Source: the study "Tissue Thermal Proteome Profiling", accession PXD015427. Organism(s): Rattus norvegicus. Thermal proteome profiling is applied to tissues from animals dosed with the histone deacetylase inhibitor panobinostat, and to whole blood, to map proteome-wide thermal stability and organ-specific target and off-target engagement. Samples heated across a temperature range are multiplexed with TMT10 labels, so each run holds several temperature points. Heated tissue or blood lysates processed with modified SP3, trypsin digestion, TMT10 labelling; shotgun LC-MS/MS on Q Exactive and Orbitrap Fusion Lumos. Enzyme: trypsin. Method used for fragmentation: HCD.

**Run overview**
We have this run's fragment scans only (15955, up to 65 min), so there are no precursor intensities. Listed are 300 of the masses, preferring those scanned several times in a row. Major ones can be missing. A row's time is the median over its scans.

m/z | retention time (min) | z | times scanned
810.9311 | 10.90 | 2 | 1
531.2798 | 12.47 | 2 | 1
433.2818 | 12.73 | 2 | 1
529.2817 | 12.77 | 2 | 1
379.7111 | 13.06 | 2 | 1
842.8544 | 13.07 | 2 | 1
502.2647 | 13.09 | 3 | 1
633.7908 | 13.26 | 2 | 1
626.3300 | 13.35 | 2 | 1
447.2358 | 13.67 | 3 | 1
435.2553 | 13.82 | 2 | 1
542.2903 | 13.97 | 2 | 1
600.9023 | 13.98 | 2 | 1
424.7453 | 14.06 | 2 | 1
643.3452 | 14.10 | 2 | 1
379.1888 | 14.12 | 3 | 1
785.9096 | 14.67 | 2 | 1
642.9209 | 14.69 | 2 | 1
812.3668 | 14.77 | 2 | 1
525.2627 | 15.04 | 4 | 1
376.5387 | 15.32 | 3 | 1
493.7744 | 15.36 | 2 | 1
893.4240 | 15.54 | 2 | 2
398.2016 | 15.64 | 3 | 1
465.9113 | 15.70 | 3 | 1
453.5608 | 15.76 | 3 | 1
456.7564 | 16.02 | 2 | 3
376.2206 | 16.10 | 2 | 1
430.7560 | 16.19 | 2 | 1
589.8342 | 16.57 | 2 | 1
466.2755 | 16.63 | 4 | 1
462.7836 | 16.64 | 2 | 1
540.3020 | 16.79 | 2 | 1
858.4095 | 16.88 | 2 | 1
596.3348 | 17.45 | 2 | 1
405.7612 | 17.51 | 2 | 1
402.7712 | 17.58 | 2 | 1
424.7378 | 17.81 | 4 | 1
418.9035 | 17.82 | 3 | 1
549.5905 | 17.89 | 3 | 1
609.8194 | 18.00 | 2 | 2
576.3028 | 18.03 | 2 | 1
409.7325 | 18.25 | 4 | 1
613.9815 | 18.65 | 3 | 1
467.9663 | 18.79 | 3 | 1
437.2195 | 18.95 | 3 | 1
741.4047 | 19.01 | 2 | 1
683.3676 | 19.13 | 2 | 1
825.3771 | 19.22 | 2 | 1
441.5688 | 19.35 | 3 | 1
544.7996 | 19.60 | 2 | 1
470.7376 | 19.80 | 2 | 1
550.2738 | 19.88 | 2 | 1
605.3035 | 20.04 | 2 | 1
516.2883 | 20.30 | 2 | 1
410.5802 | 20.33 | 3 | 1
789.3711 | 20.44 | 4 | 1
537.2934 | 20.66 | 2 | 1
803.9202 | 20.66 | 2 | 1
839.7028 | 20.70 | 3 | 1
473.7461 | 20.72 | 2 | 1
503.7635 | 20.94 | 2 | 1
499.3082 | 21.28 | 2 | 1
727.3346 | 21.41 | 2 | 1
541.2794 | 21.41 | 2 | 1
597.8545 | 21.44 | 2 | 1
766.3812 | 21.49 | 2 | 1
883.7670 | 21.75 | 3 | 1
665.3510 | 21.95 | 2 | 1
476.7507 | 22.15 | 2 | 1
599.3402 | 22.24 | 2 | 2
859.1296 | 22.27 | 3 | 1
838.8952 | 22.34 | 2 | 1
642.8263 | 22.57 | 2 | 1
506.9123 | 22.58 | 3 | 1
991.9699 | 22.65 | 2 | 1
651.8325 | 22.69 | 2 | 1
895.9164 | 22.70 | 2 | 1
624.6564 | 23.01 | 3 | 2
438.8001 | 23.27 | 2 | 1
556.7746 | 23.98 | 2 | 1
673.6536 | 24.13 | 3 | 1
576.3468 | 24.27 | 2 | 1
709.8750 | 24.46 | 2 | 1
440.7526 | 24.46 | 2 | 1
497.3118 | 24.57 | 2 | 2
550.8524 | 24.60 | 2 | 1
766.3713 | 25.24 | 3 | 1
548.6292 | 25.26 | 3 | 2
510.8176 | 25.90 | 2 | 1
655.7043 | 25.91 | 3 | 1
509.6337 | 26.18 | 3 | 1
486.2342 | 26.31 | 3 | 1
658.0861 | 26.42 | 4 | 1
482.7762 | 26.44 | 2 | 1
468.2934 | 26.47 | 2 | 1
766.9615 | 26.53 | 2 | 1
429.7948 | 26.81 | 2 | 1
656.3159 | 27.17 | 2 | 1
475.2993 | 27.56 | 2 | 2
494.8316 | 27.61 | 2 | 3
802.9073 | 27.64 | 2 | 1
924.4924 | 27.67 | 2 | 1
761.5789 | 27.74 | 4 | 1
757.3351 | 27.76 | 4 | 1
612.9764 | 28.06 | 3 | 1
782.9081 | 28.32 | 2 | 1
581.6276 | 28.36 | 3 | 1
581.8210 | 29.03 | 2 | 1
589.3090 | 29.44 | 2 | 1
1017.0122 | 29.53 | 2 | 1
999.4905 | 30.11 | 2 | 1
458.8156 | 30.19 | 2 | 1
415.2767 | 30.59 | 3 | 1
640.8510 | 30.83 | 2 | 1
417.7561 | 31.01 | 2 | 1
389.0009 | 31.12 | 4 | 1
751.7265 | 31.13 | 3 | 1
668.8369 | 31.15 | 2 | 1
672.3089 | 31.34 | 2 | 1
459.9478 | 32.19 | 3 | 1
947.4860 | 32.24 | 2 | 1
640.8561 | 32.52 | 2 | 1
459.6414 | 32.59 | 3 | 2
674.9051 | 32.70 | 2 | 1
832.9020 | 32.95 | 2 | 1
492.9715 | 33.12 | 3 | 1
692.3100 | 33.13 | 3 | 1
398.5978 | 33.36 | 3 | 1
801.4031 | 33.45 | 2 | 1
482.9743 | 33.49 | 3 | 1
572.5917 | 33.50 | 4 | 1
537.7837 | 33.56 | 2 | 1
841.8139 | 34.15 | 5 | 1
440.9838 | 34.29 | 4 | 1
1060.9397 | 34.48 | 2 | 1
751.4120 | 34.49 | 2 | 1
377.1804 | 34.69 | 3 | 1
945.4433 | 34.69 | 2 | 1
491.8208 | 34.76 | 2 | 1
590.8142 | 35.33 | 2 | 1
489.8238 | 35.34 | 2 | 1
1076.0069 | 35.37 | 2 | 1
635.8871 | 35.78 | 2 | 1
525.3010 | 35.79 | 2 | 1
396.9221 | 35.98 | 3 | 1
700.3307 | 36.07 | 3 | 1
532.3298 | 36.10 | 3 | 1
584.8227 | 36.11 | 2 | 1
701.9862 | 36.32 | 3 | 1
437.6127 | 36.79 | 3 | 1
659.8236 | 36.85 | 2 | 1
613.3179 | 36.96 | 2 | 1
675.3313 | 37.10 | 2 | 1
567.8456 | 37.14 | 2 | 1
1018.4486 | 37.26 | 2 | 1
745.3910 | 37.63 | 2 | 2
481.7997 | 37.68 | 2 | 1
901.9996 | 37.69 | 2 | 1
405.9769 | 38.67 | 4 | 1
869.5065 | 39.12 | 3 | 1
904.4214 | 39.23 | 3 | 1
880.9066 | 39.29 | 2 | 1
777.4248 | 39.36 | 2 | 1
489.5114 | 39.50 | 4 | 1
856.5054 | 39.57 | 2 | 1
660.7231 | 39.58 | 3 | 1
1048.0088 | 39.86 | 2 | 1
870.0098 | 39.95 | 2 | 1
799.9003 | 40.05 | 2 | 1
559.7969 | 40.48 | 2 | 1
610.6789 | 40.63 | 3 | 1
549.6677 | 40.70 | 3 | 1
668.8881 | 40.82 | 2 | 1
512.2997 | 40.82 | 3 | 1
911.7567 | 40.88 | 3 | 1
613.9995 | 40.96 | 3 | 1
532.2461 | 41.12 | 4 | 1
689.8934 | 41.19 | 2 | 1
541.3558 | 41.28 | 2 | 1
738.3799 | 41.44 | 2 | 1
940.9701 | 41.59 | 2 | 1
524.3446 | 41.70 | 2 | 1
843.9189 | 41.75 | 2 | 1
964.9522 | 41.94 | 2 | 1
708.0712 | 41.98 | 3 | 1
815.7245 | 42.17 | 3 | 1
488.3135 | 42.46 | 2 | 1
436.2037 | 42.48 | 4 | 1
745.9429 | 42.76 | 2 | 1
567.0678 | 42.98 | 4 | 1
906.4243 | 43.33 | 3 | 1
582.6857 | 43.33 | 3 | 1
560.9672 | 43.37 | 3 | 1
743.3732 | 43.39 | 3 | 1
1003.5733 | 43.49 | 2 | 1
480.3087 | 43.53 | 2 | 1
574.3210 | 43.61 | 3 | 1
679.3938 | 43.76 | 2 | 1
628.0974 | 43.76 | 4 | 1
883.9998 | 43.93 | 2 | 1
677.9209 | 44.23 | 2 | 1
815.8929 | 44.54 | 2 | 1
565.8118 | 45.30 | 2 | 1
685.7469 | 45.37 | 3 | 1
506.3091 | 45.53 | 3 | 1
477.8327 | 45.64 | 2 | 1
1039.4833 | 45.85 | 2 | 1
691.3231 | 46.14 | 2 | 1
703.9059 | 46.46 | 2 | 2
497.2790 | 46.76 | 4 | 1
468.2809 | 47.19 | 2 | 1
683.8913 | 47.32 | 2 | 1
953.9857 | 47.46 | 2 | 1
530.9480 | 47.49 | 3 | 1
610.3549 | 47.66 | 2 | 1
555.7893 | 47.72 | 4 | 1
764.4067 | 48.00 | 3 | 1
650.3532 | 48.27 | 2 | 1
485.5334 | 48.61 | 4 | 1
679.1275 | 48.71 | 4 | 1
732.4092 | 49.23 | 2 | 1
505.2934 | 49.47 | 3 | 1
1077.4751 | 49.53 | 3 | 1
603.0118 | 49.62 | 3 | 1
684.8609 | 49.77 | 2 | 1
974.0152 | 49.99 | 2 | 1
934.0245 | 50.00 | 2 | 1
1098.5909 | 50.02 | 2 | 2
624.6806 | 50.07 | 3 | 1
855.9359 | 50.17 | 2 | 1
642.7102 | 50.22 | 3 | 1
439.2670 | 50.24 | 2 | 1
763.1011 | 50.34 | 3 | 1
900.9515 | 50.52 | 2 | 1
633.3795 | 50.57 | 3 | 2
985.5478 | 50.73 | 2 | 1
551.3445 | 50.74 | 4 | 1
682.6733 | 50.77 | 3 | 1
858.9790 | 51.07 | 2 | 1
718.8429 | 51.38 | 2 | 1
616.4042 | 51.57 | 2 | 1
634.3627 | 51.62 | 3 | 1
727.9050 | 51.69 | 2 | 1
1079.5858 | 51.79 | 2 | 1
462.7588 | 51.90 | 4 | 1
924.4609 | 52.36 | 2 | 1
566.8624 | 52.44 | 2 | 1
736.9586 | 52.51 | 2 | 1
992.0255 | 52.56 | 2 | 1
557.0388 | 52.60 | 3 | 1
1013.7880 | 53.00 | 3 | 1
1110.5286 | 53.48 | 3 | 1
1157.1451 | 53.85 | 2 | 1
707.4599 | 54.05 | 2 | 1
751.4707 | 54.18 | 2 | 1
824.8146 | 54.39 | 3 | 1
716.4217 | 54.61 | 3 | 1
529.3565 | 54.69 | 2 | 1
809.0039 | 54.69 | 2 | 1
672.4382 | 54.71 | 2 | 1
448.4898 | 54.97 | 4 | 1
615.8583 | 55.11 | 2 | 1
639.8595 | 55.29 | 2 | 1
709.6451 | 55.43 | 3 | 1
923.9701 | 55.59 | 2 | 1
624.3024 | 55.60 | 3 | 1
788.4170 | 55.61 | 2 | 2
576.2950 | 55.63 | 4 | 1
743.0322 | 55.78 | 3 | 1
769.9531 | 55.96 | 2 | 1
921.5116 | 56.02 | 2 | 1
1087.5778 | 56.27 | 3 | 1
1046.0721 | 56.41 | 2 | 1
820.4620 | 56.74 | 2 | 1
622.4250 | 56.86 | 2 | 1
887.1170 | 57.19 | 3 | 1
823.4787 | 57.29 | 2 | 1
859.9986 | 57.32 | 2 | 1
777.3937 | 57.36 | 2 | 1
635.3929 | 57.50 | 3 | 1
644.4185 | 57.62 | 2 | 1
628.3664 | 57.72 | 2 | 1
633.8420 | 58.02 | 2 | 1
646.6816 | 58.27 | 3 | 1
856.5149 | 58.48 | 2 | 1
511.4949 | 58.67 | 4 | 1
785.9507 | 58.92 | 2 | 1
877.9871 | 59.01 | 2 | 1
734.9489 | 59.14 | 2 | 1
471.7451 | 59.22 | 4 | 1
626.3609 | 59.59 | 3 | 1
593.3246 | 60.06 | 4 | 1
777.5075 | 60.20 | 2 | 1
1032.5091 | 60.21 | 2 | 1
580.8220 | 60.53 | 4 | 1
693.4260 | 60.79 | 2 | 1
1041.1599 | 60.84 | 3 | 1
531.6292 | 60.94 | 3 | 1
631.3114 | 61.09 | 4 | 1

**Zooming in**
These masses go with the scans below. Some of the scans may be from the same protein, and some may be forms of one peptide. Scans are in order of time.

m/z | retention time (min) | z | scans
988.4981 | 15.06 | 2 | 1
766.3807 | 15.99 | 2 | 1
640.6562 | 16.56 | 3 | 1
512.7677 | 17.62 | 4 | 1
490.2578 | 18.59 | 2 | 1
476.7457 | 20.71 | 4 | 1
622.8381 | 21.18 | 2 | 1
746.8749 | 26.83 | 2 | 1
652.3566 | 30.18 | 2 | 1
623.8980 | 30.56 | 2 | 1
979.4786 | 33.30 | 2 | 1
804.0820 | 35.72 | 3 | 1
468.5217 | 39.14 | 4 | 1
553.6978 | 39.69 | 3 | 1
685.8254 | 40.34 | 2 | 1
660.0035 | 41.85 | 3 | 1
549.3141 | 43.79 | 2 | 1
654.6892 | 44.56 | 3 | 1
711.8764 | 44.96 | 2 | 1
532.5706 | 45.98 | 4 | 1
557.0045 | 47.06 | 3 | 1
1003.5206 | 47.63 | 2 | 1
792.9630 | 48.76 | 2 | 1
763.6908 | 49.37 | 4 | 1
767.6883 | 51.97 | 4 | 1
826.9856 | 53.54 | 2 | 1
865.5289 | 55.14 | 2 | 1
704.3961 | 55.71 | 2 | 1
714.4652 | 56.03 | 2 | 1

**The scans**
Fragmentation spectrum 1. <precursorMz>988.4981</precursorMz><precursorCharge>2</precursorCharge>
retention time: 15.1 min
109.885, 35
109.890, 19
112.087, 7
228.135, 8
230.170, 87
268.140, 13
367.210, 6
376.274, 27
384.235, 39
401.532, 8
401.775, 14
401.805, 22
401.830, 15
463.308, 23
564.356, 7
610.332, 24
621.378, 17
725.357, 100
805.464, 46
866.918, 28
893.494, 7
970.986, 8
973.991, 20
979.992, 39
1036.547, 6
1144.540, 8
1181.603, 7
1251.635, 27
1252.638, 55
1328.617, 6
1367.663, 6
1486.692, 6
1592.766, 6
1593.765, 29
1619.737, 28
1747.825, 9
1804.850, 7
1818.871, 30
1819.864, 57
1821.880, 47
Peptide matches:
1. VQRPEDASGGSSPSGTSK(tmt) (prob. 0.99)
Labelled peaks: 376.274 = y1; 463.308 = y2; 564.356 = y3; 621.378 = y4; 805.464 = y6; 1036.547 = y9; 1251.635 = y12; 1592.766 = y15; 228.135 = b2; 384.235 = b3; 610.332 = b5; 725.357 = b6; 367.210 = b3-17; 979.992 = prec-17^2; 112.087 = imm. R-17; 230.170 = whole tag

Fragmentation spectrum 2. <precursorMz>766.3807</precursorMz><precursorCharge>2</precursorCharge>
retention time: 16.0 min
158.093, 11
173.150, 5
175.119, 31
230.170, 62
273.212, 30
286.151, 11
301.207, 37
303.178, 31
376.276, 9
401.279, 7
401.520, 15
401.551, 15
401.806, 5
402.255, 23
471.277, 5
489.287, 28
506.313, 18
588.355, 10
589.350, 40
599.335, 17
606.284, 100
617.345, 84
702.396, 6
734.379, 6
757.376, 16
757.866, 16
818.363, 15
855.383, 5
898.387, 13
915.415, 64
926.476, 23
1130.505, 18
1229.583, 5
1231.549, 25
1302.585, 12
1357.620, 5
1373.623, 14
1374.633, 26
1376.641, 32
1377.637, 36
Peptide matches:
1. (tmt)-ATSQPPN(deam)SSEAGR (prob. 0.99)
Labelled peaks: 175.119 = y1; 303.178 = y3; 606.284 = y6; 818.363 = y8; 915.415 = y9; 1130.505 = y11; 1231.549 = y12; 301.207 = b1; 402.255 = b2; 489.287 = b3; 617.345 = b4; 926.476 = b7; 1229.583 = b10; 158.093 = y1-17; 286.151 = y3-17; 898.387 = y9-17; 471.277 = b3-18; 599.335 = b4-18; 273.212 = a1; 589.350 = a4; 757.376 = prec-18^2; 757.866 = prec-17^2; 230.170 = whole tag

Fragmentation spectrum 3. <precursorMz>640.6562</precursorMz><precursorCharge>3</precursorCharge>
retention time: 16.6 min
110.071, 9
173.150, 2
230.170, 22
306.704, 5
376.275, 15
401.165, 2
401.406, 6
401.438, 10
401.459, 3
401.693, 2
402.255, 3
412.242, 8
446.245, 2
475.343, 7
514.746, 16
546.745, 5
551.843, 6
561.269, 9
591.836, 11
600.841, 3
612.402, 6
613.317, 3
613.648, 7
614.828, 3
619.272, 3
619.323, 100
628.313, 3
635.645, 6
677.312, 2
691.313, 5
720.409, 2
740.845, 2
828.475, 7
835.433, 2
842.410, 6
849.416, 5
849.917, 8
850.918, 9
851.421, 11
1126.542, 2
Peptide matches:
1. (tmt)-AEM(ox)DREDSEHVK(tmt) (prob. 0.90)
Labelled peaks: 376.275 = y1; 475.343 = y2; 612.402 = y3; 306.704 = y3^2; 828.475 = y5; 614.828 = y8^2; 546.745 = b7^2; 412.242 = b2-18; 628.313 = b4-64; 402.255 = a2; 619.323 = prec-64^3; 110.071 = imm. H; 230.170 = whole tag

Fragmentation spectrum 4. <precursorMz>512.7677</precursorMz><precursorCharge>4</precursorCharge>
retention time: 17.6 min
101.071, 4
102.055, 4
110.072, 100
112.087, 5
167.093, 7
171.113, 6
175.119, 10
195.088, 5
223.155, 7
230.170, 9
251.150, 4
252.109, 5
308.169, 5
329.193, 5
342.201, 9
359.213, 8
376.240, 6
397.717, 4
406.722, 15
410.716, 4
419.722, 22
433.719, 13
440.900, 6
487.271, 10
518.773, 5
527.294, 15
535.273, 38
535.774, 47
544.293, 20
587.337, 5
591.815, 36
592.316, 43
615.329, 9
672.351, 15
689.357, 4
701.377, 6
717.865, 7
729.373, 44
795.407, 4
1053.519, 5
Peptide matches:
1. (tmt)-EQGAGGHLGAEERPTGPR (prob. 0.99)
Labelled peaks: 175.119 = y1; 329.193 = y3; 527.294 = y5; 342.201 = y6^2; 406.722 = y7^2; 535.273 = y10^2; 591.815 = y11^2; 359.213 = b1; 487.271 = b2; 544.293 = b3; 615.329 = b4; 672.351 = b5; 729.373 = b6; 433.719 = b7^2; 518.773 = b9^2; 795.407 = y7-17; 397.717 = y7-18^2; 587.337 = a4; 701.377 = a6; 167.093 = int GH-28; 171.113 = int LG; 195.088 = int GH; 223.155 = int HL-28; 251.150 = int HL; 252.109 = int GGH; 308.169 = int GHL; 101.071 = imm. Q; 102.055 = imm. E; 110.072 = imm. H; 112.087 = imm. R-17; 230.170 = whole tag; 535.774 = y10^2 M+1; 592.316 = y11^2 M+1

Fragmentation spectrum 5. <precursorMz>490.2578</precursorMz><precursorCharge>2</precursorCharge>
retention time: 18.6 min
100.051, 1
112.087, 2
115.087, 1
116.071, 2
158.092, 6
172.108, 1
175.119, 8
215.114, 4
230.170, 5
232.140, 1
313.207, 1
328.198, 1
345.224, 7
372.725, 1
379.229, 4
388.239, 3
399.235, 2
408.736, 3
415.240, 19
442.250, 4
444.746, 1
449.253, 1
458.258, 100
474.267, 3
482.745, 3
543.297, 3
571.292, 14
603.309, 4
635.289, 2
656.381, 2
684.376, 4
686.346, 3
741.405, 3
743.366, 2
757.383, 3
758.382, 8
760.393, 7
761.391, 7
Peptide matches: unidentified

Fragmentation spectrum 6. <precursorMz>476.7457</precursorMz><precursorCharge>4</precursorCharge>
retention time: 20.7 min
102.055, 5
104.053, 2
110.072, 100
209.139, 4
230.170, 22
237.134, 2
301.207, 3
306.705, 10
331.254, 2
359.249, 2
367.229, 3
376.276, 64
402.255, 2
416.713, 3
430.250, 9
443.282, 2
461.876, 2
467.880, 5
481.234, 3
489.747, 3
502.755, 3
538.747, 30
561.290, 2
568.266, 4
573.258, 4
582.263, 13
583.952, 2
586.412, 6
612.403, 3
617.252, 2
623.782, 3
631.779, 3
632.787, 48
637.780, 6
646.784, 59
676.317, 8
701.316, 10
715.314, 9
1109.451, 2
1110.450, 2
Relative to scan 3, this peptide measures about 15.99 Da lighter. The peaks in common include that scan's y1, y3 and y3^2. Shifted by that mass, divided by the ion's charge: that scan's b7^2 to 538.747.
Peptide matches:
1. (tmt)-AEMDREDSEHVK(tmt) (prob. 0.99)
Labelled peaks: 376.276 = y1; 612.403 = y3; 306.705 = y3^2; 301.207 = b1; 430.250 = b2; 561.290 = b3; 676.317 = b4; 416.713 = b5^2; 481.234 = b6^2; 538.747 = b7^2; 582.263 = b8^2; 646.784 = b9^2; 715.314 = b10^2; 359.249 = y1-17; 573.258 = b8-18^2; 637.780 = b9-18^2; 402.255 = a2; 209.139 = int HV-28; 237.134 = int HV; 102.055 = imm. E; 104.053 = imm. M; 110.072 = imm. H; 230.170 = whole tag

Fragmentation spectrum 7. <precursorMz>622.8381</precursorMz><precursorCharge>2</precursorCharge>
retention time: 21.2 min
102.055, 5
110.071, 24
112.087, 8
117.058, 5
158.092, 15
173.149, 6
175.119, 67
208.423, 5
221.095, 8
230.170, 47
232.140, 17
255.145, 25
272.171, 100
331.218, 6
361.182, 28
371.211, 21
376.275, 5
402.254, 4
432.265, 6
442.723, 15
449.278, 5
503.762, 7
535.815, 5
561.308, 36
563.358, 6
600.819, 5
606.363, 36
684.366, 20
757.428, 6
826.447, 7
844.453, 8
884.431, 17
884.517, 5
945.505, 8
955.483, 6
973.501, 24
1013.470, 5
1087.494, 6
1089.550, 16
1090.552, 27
Peptide matches:
1. (tmt)-TTEPVSEPR (prob. 0.99)
Labelled peaks: 175.119 = y1; 272.171 = y2; 684.366 = y6; 331.218 = b1; 432.265 = b2; 561.308 = b3; 757.428 = b5; 844.453 = b6; 973.501 = b7; 158.092 = y1-17; 255.145 = y2-17; 826.447 = b6-18; 955.483 = b7-18; 945.505 = a7; 102.055 = imm. E; 112.087 = imm. R-17; 230.170 = whole tag

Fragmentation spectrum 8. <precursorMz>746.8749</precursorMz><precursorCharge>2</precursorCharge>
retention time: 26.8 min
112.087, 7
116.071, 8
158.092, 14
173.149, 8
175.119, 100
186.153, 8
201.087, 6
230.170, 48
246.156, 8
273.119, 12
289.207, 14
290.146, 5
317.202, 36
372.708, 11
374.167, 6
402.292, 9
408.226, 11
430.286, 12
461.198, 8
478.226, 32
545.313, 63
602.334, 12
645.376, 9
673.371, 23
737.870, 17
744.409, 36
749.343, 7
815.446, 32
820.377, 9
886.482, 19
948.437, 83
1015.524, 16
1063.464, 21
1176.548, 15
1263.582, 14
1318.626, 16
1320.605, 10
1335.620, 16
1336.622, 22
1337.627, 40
Peptide matches:
1. (tmt)-SLDGAAAAESTDR (prob. 0.99)
Labelled peaks: 175.119 = y1; 290.146 = y2; 478.226 = y4; 749.343 = y7; 820.377 = y8; 948.437 = y10; 1063.464 = y11; 1176.548 = y12; 317.202 = b1; 430.286 = b2; 545.313 = b3; 602.334 = b4; 673.371 = b5; 744.409 = b6; 815.446 = b7; 886.482 = b8; 1015.524 = b9; 1318.626 = b12; 158.092 = y1-17; 273.119 = y2-17; 374.167 = y3-17; 461.198 = y4-17; 289.207 = a1; 402.292 = a2; 645.376 = a5; 737.870 = prec-18^2; 201.087 = int AE; 112.087 = imm. R-17; 230.170 = whole tag

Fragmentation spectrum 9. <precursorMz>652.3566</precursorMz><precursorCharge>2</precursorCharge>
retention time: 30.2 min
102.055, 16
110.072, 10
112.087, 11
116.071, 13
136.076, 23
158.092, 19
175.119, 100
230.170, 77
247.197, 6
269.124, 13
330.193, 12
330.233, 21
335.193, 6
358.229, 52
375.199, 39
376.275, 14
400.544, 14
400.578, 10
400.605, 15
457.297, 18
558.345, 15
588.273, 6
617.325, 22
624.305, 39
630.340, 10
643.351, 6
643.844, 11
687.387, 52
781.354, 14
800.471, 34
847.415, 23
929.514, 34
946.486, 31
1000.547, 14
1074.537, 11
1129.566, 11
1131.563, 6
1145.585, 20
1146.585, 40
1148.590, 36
Peptide matches:
1. (tmt)-QVTELEAER (prob. 0.99)
Labelled peaks: 175.119 = y1; 375.199 = y3; 617.325 = y5; 847.415 = y7; 946.486 = y8; 358.229 = b1; 457.297 = b2; 558.345 = b3; 687.387 = b4; 800.471 = b5; 929.514 = b6; 1000.547 = b7; 158.092 = y1-17; 330.233 = a1; 643.351 = prec-18^2; 643.844 = prec-17^2; 102.055 = imm. E; 112.087 = imm. R-17; 230.170 = whole tag

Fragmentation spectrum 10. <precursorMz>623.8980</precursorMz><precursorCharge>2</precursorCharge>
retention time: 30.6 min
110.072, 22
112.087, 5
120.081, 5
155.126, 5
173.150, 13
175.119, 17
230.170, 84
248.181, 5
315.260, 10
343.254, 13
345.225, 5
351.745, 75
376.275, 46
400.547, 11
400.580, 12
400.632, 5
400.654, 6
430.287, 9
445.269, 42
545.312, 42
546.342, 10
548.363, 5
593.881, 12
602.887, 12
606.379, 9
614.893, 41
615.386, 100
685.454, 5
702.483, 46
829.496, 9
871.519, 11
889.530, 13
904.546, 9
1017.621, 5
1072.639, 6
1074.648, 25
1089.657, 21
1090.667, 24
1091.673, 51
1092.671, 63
Peptide matches:
1. (tmt)-LSDGIRK(tmt) (prob. 0.45)
2. (tmt)-LSDLRGK(tmt) (prob. 0.20)
3. none of these (prob. 0.35)
Labelled peaks for the leading candidate: 376.275 = y1; 702.483 = y4; 351.745 = y4^2; 904.546 = y6; 343.254 = b1; 430.287 = b2; 545.312 = b3; 871.519 = b6; 685.454 = y4-17; 315.260 = a1; 614.893 = prec-18^2; 615.386 = prec-17^2; 112.087 = imm. R-17; 230.170 = whole tag

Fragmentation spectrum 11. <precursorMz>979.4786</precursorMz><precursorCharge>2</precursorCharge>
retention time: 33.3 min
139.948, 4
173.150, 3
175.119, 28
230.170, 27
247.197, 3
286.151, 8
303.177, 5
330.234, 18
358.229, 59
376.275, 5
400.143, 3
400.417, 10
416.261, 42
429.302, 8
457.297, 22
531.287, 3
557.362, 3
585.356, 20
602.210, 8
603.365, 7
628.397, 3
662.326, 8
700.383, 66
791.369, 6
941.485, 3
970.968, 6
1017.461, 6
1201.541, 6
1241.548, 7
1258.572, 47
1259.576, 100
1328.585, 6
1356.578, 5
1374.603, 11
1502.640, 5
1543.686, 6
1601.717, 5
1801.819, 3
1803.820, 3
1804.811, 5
Peptide matches:
1. (tmt)-QVQN(deam)GPSPEEMDIQR (prob. 0.99)
Labelled peaks: 175.119 = y1; 303.177 = y2; 416.261 = y3; 531.287 = y4; 662.326 = y5; 791.369 = y6; 1017.461 = y8; 1201.541 = y10; 1258.572 = y11; 358.229 = b1; 457.297 = b2; 585.356 = b3; 700.383 = b4; 941.485 = b7; 286.151 = y2-17; 1241.548 = y11-17; 1356.578 = y12-17; 330.234 = a1; 429.302 = a2; 557.362 = a3; 970.968 = prec-17^2; 602.210 = int PEEMD; 230.170 = whole tag

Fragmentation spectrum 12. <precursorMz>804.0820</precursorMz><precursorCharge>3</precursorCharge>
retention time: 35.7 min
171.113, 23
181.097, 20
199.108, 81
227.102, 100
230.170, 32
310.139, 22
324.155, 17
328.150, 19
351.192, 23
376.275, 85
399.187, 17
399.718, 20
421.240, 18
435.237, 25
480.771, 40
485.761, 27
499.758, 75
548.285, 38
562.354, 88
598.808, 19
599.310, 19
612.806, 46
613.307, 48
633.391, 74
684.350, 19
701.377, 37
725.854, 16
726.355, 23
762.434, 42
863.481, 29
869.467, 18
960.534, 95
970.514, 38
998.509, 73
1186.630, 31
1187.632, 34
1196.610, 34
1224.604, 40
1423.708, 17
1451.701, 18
Peptide matches:
1. (tmt)-RGEEPAEPEPEPTEAWK(tmt) (prob. 0.99)
Labelled peaks: 376.275 = y1; 562.354 = y2; 633.391 = y3; 762.434 = y4; 863.481 = y5; 960.534 = y6; 480.771 = y6^2; 1186.630 = y8; 701.377 = b4; 351.192 = b4^2; 399.718 = b5^2; 869.467 = b6; 435.237 = b6^2; 998.509 = b7; 499.758 = b7^2; 548.285 = b8^2; 1224.604 = b9; 612.806 = b9^2; 725.854 = b11^2; 684.350 = b4-17; 970.514 = a7; 1196.610 = a9; 171.113 = int PT-28; 181.097 = int PT-18; 199.108 = int PT; 227.102 = int EP; 310.139 = int EPT-18; 324.155 = int PEP; 328.150 = int EPT; 399.187 = int PTEA; 230.170 = whole tag; 613.307 = b9^2 M+1; 726.355 = b11^2 M+1; 1187.632 = y8 M+1

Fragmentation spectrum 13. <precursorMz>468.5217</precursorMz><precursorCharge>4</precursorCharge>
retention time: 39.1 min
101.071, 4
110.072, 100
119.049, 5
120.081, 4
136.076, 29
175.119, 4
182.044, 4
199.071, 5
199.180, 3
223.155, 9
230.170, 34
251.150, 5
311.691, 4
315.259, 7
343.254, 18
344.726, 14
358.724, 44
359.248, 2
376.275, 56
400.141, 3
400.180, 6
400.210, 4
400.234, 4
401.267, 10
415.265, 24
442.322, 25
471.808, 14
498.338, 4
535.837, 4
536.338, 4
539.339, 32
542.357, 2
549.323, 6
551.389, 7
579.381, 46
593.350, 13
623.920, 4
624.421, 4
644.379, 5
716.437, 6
Peptide matches:
1. (tmt)-LVHHILQDM(ox)YK(tmt) (prob. 0.99)
Labelled peaks: 376.275 = y1; 539.339 = y2; 343.254 = b1; 442.322 = b2; 579.381 = b3; 716.437 = b4; 358.724 = b4^2; 415.265 = b5^2; 471.808 = b6^2; 535.837 = b7^2; 593.350 = b8^2; 359.248 = y1-17; 315.259 = a1; 551.389 = a3; 223.155 = int HI-28; 251.150 = int HI; 101.071 = imm. Q; 110.072 = imm. H; 136.076 = imm. Y; 230.170 = whole tag; 536.338 = b7^2 M+1

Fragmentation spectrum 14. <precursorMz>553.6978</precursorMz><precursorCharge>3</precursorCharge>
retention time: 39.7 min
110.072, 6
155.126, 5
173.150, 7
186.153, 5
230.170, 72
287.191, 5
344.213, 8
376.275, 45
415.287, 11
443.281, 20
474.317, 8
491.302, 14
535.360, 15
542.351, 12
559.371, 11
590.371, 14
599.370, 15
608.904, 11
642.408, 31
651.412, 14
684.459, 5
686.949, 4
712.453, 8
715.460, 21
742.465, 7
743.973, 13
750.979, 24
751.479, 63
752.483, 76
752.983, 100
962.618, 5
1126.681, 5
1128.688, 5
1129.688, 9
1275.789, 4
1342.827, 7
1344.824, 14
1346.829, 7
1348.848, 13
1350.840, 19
Peptide matches:
1. (tmt)-GGVVGIK(tmt)VDK(tmt) (prob. 0.99)
Labelled peaks: 376.275 = y1; 491.302 = y2; 590.371 = y3; 474.317 = y4^2; 559.371 = y6^2; 608.904 = y7^2; 686.949 = y9^2; 287.191 = b1; 344.213 = b2; 443.281 = b3; 542.351 = b4; 599.370 = b5; 712.453 = b6; 535.360 = b7^2; 642.408 = b9^2; 415.287 = a3; 684.459 = a6; 230.170 = whole tag

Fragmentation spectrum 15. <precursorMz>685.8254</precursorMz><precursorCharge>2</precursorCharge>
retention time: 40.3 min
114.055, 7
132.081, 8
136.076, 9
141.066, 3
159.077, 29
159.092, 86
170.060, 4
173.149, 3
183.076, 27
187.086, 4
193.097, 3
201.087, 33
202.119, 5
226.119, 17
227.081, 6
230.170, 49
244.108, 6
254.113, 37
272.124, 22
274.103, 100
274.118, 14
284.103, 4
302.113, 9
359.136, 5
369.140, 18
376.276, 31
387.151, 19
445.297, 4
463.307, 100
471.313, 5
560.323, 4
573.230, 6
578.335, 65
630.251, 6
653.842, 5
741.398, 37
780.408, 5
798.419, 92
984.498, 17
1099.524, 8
Peptide matches:
1. (ac)-ASADWGYDSK(tmt) (prob. 0.99)
Labelled peaks: 376.276 = y1; 463.307 = y2; 578.335 = y3; 741.398 = y4; 798.419 = y5; 984.498 = y6; 1099.524 = y7; 114.055 = b1; 201.087 = b2; 272.124 = b3; 387.151 = b4; 573.230 = b5; 630.251 = b6; 445.297 = y2-18; 560.323 = y3-18; 780.408 = y5-18; 183.076 = b2-18; 254.113 = b3-18; 369.140 = b4-18; 141.066 = int SA-18; 159.077 = int SA; 244.108 = int WG; 274.103 = int SAD; 274.118 = int DW-28; 302.113 = int DW; 359.136 = int DWG; 136.076 = imm. Y; 159.092 = imm. W; 230.170 = whole tag

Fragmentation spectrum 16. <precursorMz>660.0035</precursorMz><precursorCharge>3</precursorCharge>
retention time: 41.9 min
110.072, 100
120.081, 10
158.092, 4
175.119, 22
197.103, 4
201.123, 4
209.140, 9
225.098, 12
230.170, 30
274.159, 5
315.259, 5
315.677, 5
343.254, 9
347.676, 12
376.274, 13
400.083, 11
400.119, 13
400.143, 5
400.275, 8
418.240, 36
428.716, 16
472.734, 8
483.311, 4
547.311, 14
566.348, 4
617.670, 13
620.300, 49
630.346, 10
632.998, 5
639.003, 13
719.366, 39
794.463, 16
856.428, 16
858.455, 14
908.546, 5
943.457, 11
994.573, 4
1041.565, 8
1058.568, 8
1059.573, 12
Peptide matches:
1. (tmt)-LGM(ox)M(ox)IDLSHVSDATAR (prob. 0.99)
Labelled peaks: 175.119 = y1; 418.240 = y4; 620.300 = y6; 719.366 = y7; 856.428 = y8; 428.716 = y8^2; 943.457 = y9; 343.254 = b1; 400.275 = b2; 547.311 = b3; 158.092 = y1-17; 483.311 = b3-64; 630.346 = b4-64; 858.455 = b6-64; 1058.568 = b8-64; 315.259 = a1; 197.103 = int SH-28; 201.123 = int LS; 225.098 = int SH; 110.072 = imm. H; 230.170 = whole tag

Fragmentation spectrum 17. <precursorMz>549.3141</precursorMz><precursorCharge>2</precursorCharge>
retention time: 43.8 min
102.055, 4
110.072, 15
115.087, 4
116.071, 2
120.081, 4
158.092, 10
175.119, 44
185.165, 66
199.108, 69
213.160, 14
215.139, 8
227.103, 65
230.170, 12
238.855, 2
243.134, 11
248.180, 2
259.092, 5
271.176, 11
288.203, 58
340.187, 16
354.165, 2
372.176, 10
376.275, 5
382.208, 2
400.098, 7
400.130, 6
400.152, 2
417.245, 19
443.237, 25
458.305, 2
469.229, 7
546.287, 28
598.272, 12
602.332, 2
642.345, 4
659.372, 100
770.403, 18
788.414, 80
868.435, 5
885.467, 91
Peptide matches: no peptide assigned

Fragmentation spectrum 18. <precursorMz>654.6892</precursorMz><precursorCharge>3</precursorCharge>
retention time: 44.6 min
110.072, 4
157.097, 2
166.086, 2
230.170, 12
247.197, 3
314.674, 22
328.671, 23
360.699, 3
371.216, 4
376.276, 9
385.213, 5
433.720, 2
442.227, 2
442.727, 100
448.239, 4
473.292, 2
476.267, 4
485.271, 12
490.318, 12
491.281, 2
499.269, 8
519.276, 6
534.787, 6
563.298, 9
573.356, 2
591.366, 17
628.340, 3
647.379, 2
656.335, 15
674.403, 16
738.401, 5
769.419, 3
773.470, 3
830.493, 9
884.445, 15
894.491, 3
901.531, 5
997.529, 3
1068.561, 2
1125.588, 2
Peptide matches:
1. (tmt)-W(diox)AHLDIAGVM(ox)TNK(tmt) (prob. 0.90)
Labelled peaks: 376.276 = y1; 490.318 = y2; 591.366 = y3; 738.401 = y4; 894.491 = y6; 448.239 = b1; 519.276 = b2; 656.335 = b3; 328.671 = b3^2; 769.419 = b4; 385.213 = b4^2; 884.445 = b5; 442.727 = b5^2; 997.529 = b6; 499.269 = b6^2; 1068.561 = b7; 534.787 = b7^2; 1125.588 = b8; 563.298 = b8^2; 473.292 = y2-17; 573.356 = y3-18; 674.403 = y4-64; 360.699 = y4-18^2; 773.470 = y5-64; 830.493 = y6-64; 901.531 = y7-64; 433.720 = b5-18^2; 491.281 = a2; 628.340 = a3; 157.097 = int GV; 110.072 = imm. H; 230.170 = whole tag

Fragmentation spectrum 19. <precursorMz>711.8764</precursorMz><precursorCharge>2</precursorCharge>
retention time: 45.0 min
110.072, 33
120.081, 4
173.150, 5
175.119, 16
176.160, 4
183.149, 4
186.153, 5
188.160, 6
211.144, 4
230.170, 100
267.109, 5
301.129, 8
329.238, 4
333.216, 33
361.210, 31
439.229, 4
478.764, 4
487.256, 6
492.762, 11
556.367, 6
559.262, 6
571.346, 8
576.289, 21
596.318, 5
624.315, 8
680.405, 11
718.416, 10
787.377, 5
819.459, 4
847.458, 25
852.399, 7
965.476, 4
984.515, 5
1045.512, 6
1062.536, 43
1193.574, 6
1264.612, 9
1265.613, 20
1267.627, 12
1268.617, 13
Peptide matches:
1. (tmt)-MPLFEHYTR (prob. 0.99)
Labelled peaks: 175.119 = y1; 439.229 = y3; 576.289 = y4; 852.399 = y6; 965.476 = y7; 1062.536 = y8; 361.210 = b1; 571.346 = b3; 718.416 = b4; 847.458 = b5; 984.515 = b6; 492.762 = b6^2; 559.262 = y4-17; 1045.512 = y8-17; 333.216 = a1; 819.459 = a5; 183.149 = int PL-28; 211.144 = int PL; 267.109 = int EH; 301.129 = int HY; 487.256 = int PLFE; 624.315 = int PLFEH; 787.377 = int PLFEHY; 110.072 = imm. H; 120.081 = imm. F; 230.170 = whole tag

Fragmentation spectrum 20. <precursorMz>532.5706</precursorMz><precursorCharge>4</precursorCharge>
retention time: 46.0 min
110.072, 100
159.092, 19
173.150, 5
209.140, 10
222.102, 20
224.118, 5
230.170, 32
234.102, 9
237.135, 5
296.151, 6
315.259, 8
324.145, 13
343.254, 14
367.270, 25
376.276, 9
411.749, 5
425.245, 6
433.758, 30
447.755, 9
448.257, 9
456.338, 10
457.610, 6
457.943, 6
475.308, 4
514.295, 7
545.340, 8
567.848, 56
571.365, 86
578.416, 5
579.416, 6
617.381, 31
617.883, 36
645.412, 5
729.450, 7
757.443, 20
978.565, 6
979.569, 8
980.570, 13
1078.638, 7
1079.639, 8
Peptide matches:
1. (tmt)-ILDWHVANTDK(tmt)K(tmt) (prob. 0.99)
Labelled peaks: 376.276 = y1; 367.270 = y2^2; 475.308 = y4^2; 567.848 = y6^2; 617.381 = y7^2; 457.610 = y8^3; 343.254 = b1; 456.338 = b2; 571.365 = b3; 757.443 = b4; 447.755 = b5^2; 315.259 = a1; 729.450 = a4; 209.140 = int HV-28; 237.135 = int HV; 296.151 = int WH-28; 324.145 = int WH; 110.072 = imm. H; 159.092 = imm. W; 230.170 = whole tag; 448.257 = b5^2 M+1; 457.943 = y8^3 M+1; 617.883 = y7^2 M+1

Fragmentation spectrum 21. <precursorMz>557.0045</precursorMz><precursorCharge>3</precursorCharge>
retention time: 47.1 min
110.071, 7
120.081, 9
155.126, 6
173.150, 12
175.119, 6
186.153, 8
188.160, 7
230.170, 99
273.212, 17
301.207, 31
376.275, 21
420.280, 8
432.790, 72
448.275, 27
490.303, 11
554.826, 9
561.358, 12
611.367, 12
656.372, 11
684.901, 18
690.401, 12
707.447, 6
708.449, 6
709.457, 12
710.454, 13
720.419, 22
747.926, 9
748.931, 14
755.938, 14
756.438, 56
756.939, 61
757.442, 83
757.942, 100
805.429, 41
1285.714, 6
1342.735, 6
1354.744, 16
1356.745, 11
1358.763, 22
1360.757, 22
Peptide matches:
1. (tmt)-AFLEDMK(tmt)K(tmt) (prob. 0.99)
Labelled peaks: 376.275 = y1; 432.790 = y3^2; 490.303 = y4^2; 554.826 = y5^2; 611.367 = y6^2; 684.901 = y7^2; 301.207 = b1; 448.275 = b2; 561.358 = b3; 690.401 = b4; 805.429 = b5; 273.212 = a1; 420.280 = a2; 120.081 = imm. F; 230.170 = whole tag

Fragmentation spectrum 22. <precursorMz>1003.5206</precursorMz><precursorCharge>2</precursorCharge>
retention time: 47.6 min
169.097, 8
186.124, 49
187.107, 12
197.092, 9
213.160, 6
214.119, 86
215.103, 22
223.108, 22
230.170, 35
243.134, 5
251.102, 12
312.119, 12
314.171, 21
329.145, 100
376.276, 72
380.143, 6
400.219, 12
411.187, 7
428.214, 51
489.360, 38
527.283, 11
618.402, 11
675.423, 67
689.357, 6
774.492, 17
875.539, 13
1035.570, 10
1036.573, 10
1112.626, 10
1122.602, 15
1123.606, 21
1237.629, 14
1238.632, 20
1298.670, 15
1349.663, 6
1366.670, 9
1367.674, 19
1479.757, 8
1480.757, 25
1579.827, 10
Peptide matches:
1. NVDVVLEDSC(cam)TVGEIK(tmt) (prob. 0.99)
Labelled peaks: 376.276 = y1; 489.360 = y2; 618.402 = y3; 675.423 = y4; 774.492 = y5; 875.539 = y6; 1035.570 = y7; 1122.602 = y8; 1237.629 = y9; 1366.670 = y10; 1479.757 = y11; 214.119 = b2; 329.145 = b3; 428.214 = b4; 527.283 = b5; 197.092 = b2-17; 312.119 = b3-17; 411.187 = b4-17; 186.124 = a2; 400.219 = a4; 187.107 = int VD-28; 213.160 = int VL; 215.103 = int VD; 243.134 = int LE; 314.171 = int VDV; 230.170 = whole tag; 1036.573 = y7 M+1; 1123.606 = y8 M+1; 1238.632 = y9 M+1

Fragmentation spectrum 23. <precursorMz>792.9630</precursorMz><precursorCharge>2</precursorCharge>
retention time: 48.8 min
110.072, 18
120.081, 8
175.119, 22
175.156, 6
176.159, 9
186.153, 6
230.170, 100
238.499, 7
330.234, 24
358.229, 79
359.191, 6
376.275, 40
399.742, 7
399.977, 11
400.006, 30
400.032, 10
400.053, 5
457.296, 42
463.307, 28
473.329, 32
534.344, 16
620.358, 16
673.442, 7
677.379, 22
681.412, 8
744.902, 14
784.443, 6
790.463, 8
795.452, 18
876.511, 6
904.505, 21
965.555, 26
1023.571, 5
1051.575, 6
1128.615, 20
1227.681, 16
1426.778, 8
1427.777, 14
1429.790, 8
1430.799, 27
Peptide matches:
1. (tmt)-QVYGLNFASK(tmt) (prob. 0.99)
Labelled peaks: 376.275 = y1; 463.307 = y2; 534.344 = y3; 681.412 = y4; 795.452 = y5; 965.555 = y7; 1128.615 = y8; 1227.681 = y9; 358.229 = b1; 457.296 = b2; 620.358 = b3; 677.379 = b4; 790.463 = b5; 904.505 = b6; 1051.575 = b7; 330.234 = a1; 876.511 = a6; 784.443 = prec-17^2; 120.081 = imm. F; 230.170 = whole tag

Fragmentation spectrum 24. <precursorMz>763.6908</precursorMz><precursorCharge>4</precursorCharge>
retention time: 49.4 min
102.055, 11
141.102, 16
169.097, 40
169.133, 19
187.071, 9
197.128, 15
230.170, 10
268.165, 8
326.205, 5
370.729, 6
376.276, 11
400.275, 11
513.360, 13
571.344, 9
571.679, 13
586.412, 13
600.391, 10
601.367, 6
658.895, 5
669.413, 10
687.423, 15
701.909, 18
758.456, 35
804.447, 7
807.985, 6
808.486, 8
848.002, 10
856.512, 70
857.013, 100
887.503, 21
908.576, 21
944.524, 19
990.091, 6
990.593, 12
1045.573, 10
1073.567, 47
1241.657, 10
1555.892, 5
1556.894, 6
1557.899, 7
Peptide matches:
1. (tmt)-GLLSSAEGEPAVPVLSNHRPPQPLK(tmt) (prob. 0.99)
Labelled peaks: 376.276 = y1; 586.412 = y3; 908.576 = y6; 601.367 = y8^2; 701.909 = y10^2; 807.985 = y12^2; 856.512 = y13^2; 571.344 = y13^3; 990.091 = y16^2; 400.275 = b2; 513.360 = b3; 600.391 = b4; 687.423 = b5; 758.456 = b6; 887.503 = b7; 944.524 = b8; 1073.567 = b9; 1241.657 = b11; 848.002 = y13-17^2; 669.413 = b5-18; 1045.573 = a9; 141.102 = int PA-28; 169.097 = int PA; 169.133 = int VP-28; 187.071 = int EG; 197.128 = int VP; 268.165 = int PAV; 102.055 = imm. E; 230.170 = whole tag; 571.679 = y13^3 M+1; 808.486 = y12^2 M+1; 857.013 = y13^2 M+1; 990.593 = y16^2 M+1

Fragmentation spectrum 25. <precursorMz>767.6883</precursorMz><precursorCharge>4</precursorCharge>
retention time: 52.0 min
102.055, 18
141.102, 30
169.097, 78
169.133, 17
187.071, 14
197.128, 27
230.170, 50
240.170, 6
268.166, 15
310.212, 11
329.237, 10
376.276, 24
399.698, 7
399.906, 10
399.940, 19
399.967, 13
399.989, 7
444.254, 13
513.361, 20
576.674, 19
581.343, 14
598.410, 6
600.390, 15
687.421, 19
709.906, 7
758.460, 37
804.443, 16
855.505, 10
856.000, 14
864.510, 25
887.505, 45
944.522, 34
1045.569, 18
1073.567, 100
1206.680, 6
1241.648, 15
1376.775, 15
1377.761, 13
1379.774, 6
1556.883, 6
Peptide matches:
1. (tmt)-GLLSSAEGEPAVPVLSNHRPPQP(ox)LK(tmt) (prob. 0.10)
2. (tmt)-GLLSSAEGEPAVPVLSNHRP(ox)PQPLK(tmt) (prob. 0.10)
3. (tmt)-GLLSSAEGEPAVPVLSNHRPP(ox)QPLK(tmt) (prob. 0.10)
4. (tmt)-GLLSSAEGEPAVPVLSNH(ox)RPPQPLK(tmt) (prob. 0.10)
5. none of these (prob. 0.60)
Labelled peaks for the leading candidate: 376.276 = y1; 709.906 = y10^2; 864.510 = y13^2; 576.674 = y13^3; 513.361 = b3; 600.390 = b4; 687.421 = b5; 758.460 = b6; 887.505 = b7; 944.522 = b8; 1073.567 = b9; 1241.648 = b11; 855.505 = y13-18^2; 856.000 = y13-17^2; 1045.569 = a9; 141.102 = int PA-28; 169.097 = int PA; 169.133 = int VP-28; 187.071 = int EG; 197.128 = int VP; 268.166 = int PAV; 310.212 = int PVL; 102.055 = imm. E; 230.170 = whole tag

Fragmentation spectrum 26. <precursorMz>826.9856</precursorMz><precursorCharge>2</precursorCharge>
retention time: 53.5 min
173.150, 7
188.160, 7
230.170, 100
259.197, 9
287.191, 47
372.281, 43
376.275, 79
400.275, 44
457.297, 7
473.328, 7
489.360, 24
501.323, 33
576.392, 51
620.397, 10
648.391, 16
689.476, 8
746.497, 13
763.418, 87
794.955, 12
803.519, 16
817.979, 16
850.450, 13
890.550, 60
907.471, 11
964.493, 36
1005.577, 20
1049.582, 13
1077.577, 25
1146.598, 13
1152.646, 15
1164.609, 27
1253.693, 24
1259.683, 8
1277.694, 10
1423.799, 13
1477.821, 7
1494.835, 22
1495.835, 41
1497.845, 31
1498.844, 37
Peptide matches:
1. (tmt)-GITFDSGGISIK(tmt) (prob. 0.99)
Labelled peaks: 376.275 = y1; 489.360 = y2; 576.392 = y3; 689.476 = y4; 746.497 = y5; 803.519 = y6; 890.550 = y7; 1005.577 = y8; 1152.646 = y9; 1253.693 = y10; 287.191 = b1; 400.275 = b2; 501.323 = b3; 648.391 = b4; 763.418 = b5; 850.450 = b6; 907.471 = b7; 964.493 = b8; 1077.577 = b9; 1164.609 = b10; 1277.694 = b11; 1146.598 = b10-18; 1259.683 = b11-18; 259.197 = a1; 372.281 = a2; 473.328 = a3; 620.397 = a4; 1049.582 = a9; 817.979 = prec-18^2; 230.170 = whole tag

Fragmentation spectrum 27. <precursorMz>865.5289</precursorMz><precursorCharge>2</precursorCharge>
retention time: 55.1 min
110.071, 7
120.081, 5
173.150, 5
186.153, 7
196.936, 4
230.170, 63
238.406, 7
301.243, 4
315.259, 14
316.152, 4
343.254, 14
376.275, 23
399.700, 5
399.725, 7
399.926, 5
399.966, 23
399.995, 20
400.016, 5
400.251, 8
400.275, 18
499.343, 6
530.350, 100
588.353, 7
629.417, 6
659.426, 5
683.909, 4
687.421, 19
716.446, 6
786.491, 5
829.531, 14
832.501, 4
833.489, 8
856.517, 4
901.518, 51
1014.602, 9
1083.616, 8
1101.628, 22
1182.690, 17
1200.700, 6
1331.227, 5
Peptide matches:
1. (tmt)-LGSTVVDLSVPGK(tmt) (prob. 0.99)
Labelled peaks: 376.275 = y1; 530.350 = y3; 629.417 = y4; 716.446 = y5; 829.531 = y6; 343.254 = b1; 400.275 = b2; 588.353 = b4; 687.421 = b5; 786.491 = b6; 901.518 = b7; 1014.602 = b8; 1101.628 = b9; 1200.700 = b10; 1083.616 = b9-18; 1182.690 = b10-18; 315.259 = a1; 659.426 = a5; 856.517 = prec-18^2; 316.152 = int DLS; 230.170 = whole tag

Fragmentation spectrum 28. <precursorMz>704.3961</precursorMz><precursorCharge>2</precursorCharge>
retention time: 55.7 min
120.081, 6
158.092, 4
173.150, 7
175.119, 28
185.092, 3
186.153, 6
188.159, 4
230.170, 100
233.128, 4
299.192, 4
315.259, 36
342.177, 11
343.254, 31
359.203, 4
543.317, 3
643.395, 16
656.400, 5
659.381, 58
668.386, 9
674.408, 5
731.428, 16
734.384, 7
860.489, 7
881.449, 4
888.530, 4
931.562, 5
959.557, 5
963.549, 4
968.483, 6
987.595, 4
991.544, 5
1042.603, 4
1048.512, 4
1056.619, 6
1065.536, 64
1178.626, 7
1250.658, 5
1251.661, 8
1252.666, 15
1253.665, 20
Peptide matches:
1. (tmt)-LPSFGPYLER (prob. 0.99)
Labelled peaks: 175.119 = y1; 734.384 = y6; 881.449 = y7; 968.483 = y8; 1065.536 = y9; 343.254 = b1; 674.408 = b4; 731.428 = b5; 991.544 = b7; 158.092 = y1-17; 1048.512 = y9-17; 656.400 = b4-18; 315.259 = a1; 963.549 = a7; 185.092 = int PS; 120.081 = imm. F; 230.170 = whole tag

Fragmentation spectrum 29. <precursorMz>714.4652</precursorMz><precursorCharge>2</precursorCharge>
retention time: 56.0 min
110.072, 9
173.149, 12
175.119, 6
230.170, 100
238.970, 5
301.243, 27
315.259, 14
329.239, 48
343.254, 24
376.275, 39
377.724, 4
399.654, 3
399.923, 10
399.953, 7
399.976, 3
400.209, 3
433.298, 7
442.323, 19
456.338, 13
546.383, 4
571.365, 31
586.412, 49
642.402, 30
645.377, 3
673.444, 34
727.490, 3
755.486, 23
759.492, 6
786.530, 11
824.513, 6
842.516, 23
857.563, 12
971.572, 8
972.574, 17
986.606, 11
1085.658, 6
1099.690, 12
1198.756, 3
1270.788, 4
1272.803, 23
Peptide matches:
1. (tmt)-VIEALSPIK(tmt) (prob. 0.99)
Labelled peaks: 376.275 = y1; 586.412 = y3; 673.444 = y4; 786.530 = y5; 857.563 = y6; 986.606 = y7; 1099.690 = y8; 329.239 = b1; 442.323 = b2; 571.365 = b3; 642.402 = b4; 755.486 = b5; 842.516 = b6; 824.513 = b6-18; 301.243 = a1; 727.490 = a5; 230.170 = whole tag

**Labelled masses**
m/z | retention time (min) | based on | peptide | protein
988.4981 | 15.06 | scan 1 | VQRPEDASGGSSPSGTSK(tmt) | Evl
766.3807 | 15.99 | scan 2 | (tmt)-ATSQPPN(deam)SSEAGR | Evl
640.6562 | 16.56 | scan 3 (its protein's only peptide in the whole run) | (tmt)-AEM(ox)DREDSEHVK(tmt) | Cdh1 (rests on one peptide)
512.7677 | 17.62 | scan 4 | (tmt)-EQGAGGHLGAEERPTGPR | Epb41
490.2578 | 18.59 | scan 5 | unknown | -
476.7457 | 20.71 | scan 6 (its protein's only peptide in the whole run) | (tmt)-AEMDREDSEHVK(tmt) | Cdh1 (rests on one peptide)
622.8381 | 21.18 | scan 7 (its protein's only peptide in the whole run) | (tmt)-TTEPVSEPR | Sh2b2 (rests on one peptide)
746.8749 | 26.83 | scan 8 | (tmt)-SLDGAAAAESTDR | Epb41
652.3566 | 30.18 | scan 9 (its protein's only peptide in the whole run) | (tmt)-QVTELEAER | Tnip1 (rests on one peptide)
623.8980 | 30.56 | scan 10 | (tmt)-LSDGIRK(tmt) (only a guess) | Taldo1, if the peptide is right
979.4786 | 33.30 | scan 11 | (tmt)-QVQN(deam)GPSPEEMDIQR | Evl
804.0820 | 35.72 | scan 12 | (tmt)-RGEEPAEPEPEPTEAWK(tmt) | Epb41
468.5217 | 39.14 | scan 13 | (tmt)-LVHHILQDM(ox)YK(tmt) | THUMP domain containing 1 (A0ABK0LET2)
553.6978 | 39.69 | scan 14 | (tmt)-GGVVGIK(tmt)VDK(tmt) | Aldoa
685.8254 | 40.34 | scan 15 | (ac)-ASADWGYDSK(tmt) | Ca1
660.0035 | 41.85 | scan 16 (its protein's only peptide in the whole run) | (tmt)-LGM(ox)M(ox)IDLSHVSDATAR | Dpep2 (rests on one peptide)
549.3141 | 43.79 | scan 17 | unknown | -
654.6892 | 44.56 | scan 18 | (tmt)-W(diox)AHLDIAGVM(ox)TNK(tmt) | Lap3
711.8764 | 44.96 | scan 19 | (tmt)-MPLFEHYTR | Lap3
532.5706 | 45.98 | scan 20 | (tmt)-ILDWHVANTDK(tmt)K(tmt) | Taldo1
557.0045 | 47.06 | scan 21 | (tmt)-AFLEDMK(tmt)K(tmt) | THUMP domain containing 1 (A0ABK0LET2)
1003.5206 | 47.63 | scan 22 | NVDVVLEDSC(cam)TVGEIK(tmt) | Faf1
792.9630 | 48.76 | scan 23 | (tmt)-QVYGLNFASK(tmt) | Evl
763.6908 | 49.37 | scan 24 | (tmt)-GLLSSAEGEPAVPVLSNHRPPQPLK(tmt) | Ca1
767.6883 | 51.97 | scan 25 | (tmt)-GLLSSAEGEPAVPVLSNHRPPQP(ox)LK(tmt) (only a guess) | Ca1, if the peptide is right
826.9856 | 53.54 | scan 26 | (tmt)-GITFDSGGISIK(tmt) | Lap3
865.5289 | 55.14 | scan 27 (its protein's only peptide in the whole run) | (tmt)-LGSTVVDLSVPGK(tmt) | Yrdc (rests on one peptide)
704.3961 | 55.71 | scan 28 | (tmt)-LPSFGPYLER | Dpyd
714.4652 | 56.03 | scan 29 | (tmt)-VIEALSPIK(tmt) | Dpyd

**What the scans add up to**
- Scans 1, 2, 11 and 23: 4 peptides of Ena/VASP-like protein (Evl, O08719). These scans cover residues 92-101, 130-144, 239-256 and 315-327 of its 420 residues.
- Scans 4, 8 and 12: 3 peptides of Protein 4.1 (Epb41, A6ISR5). These scans cover residues 561-573, 610-626 and 807-824 of its 1028 residues.
- Scans 13 and 21: 2 peptides of THUMP domain containing 1 (AABR07005588.1, A0ABK0LET2). These scans cover residues 140-150 and 171-178 of its 354 residues.
- Scans 15 and 24: 2 peptides of Carbonic anhydrase 1 (Ca1, B0BNN3). These scans cover residues 2-11 and 229-253 of its 261 residues. Scan 25 may belong here too.
- Scans 18, 19 and 26: 3 peptides of Cytosol aminopeptidase (Lap3, Q68FS4). These scans cover residues 283-294, 432-440 and 477-489 of its 519 residues.
- Scans 28 and 29: 2 peptides of Dihydropyrimidine dehydrogenase [NADP(+)] (Dpyd, O89000). These scans cover residues 447-455 and 876-885 of its 1025 residues.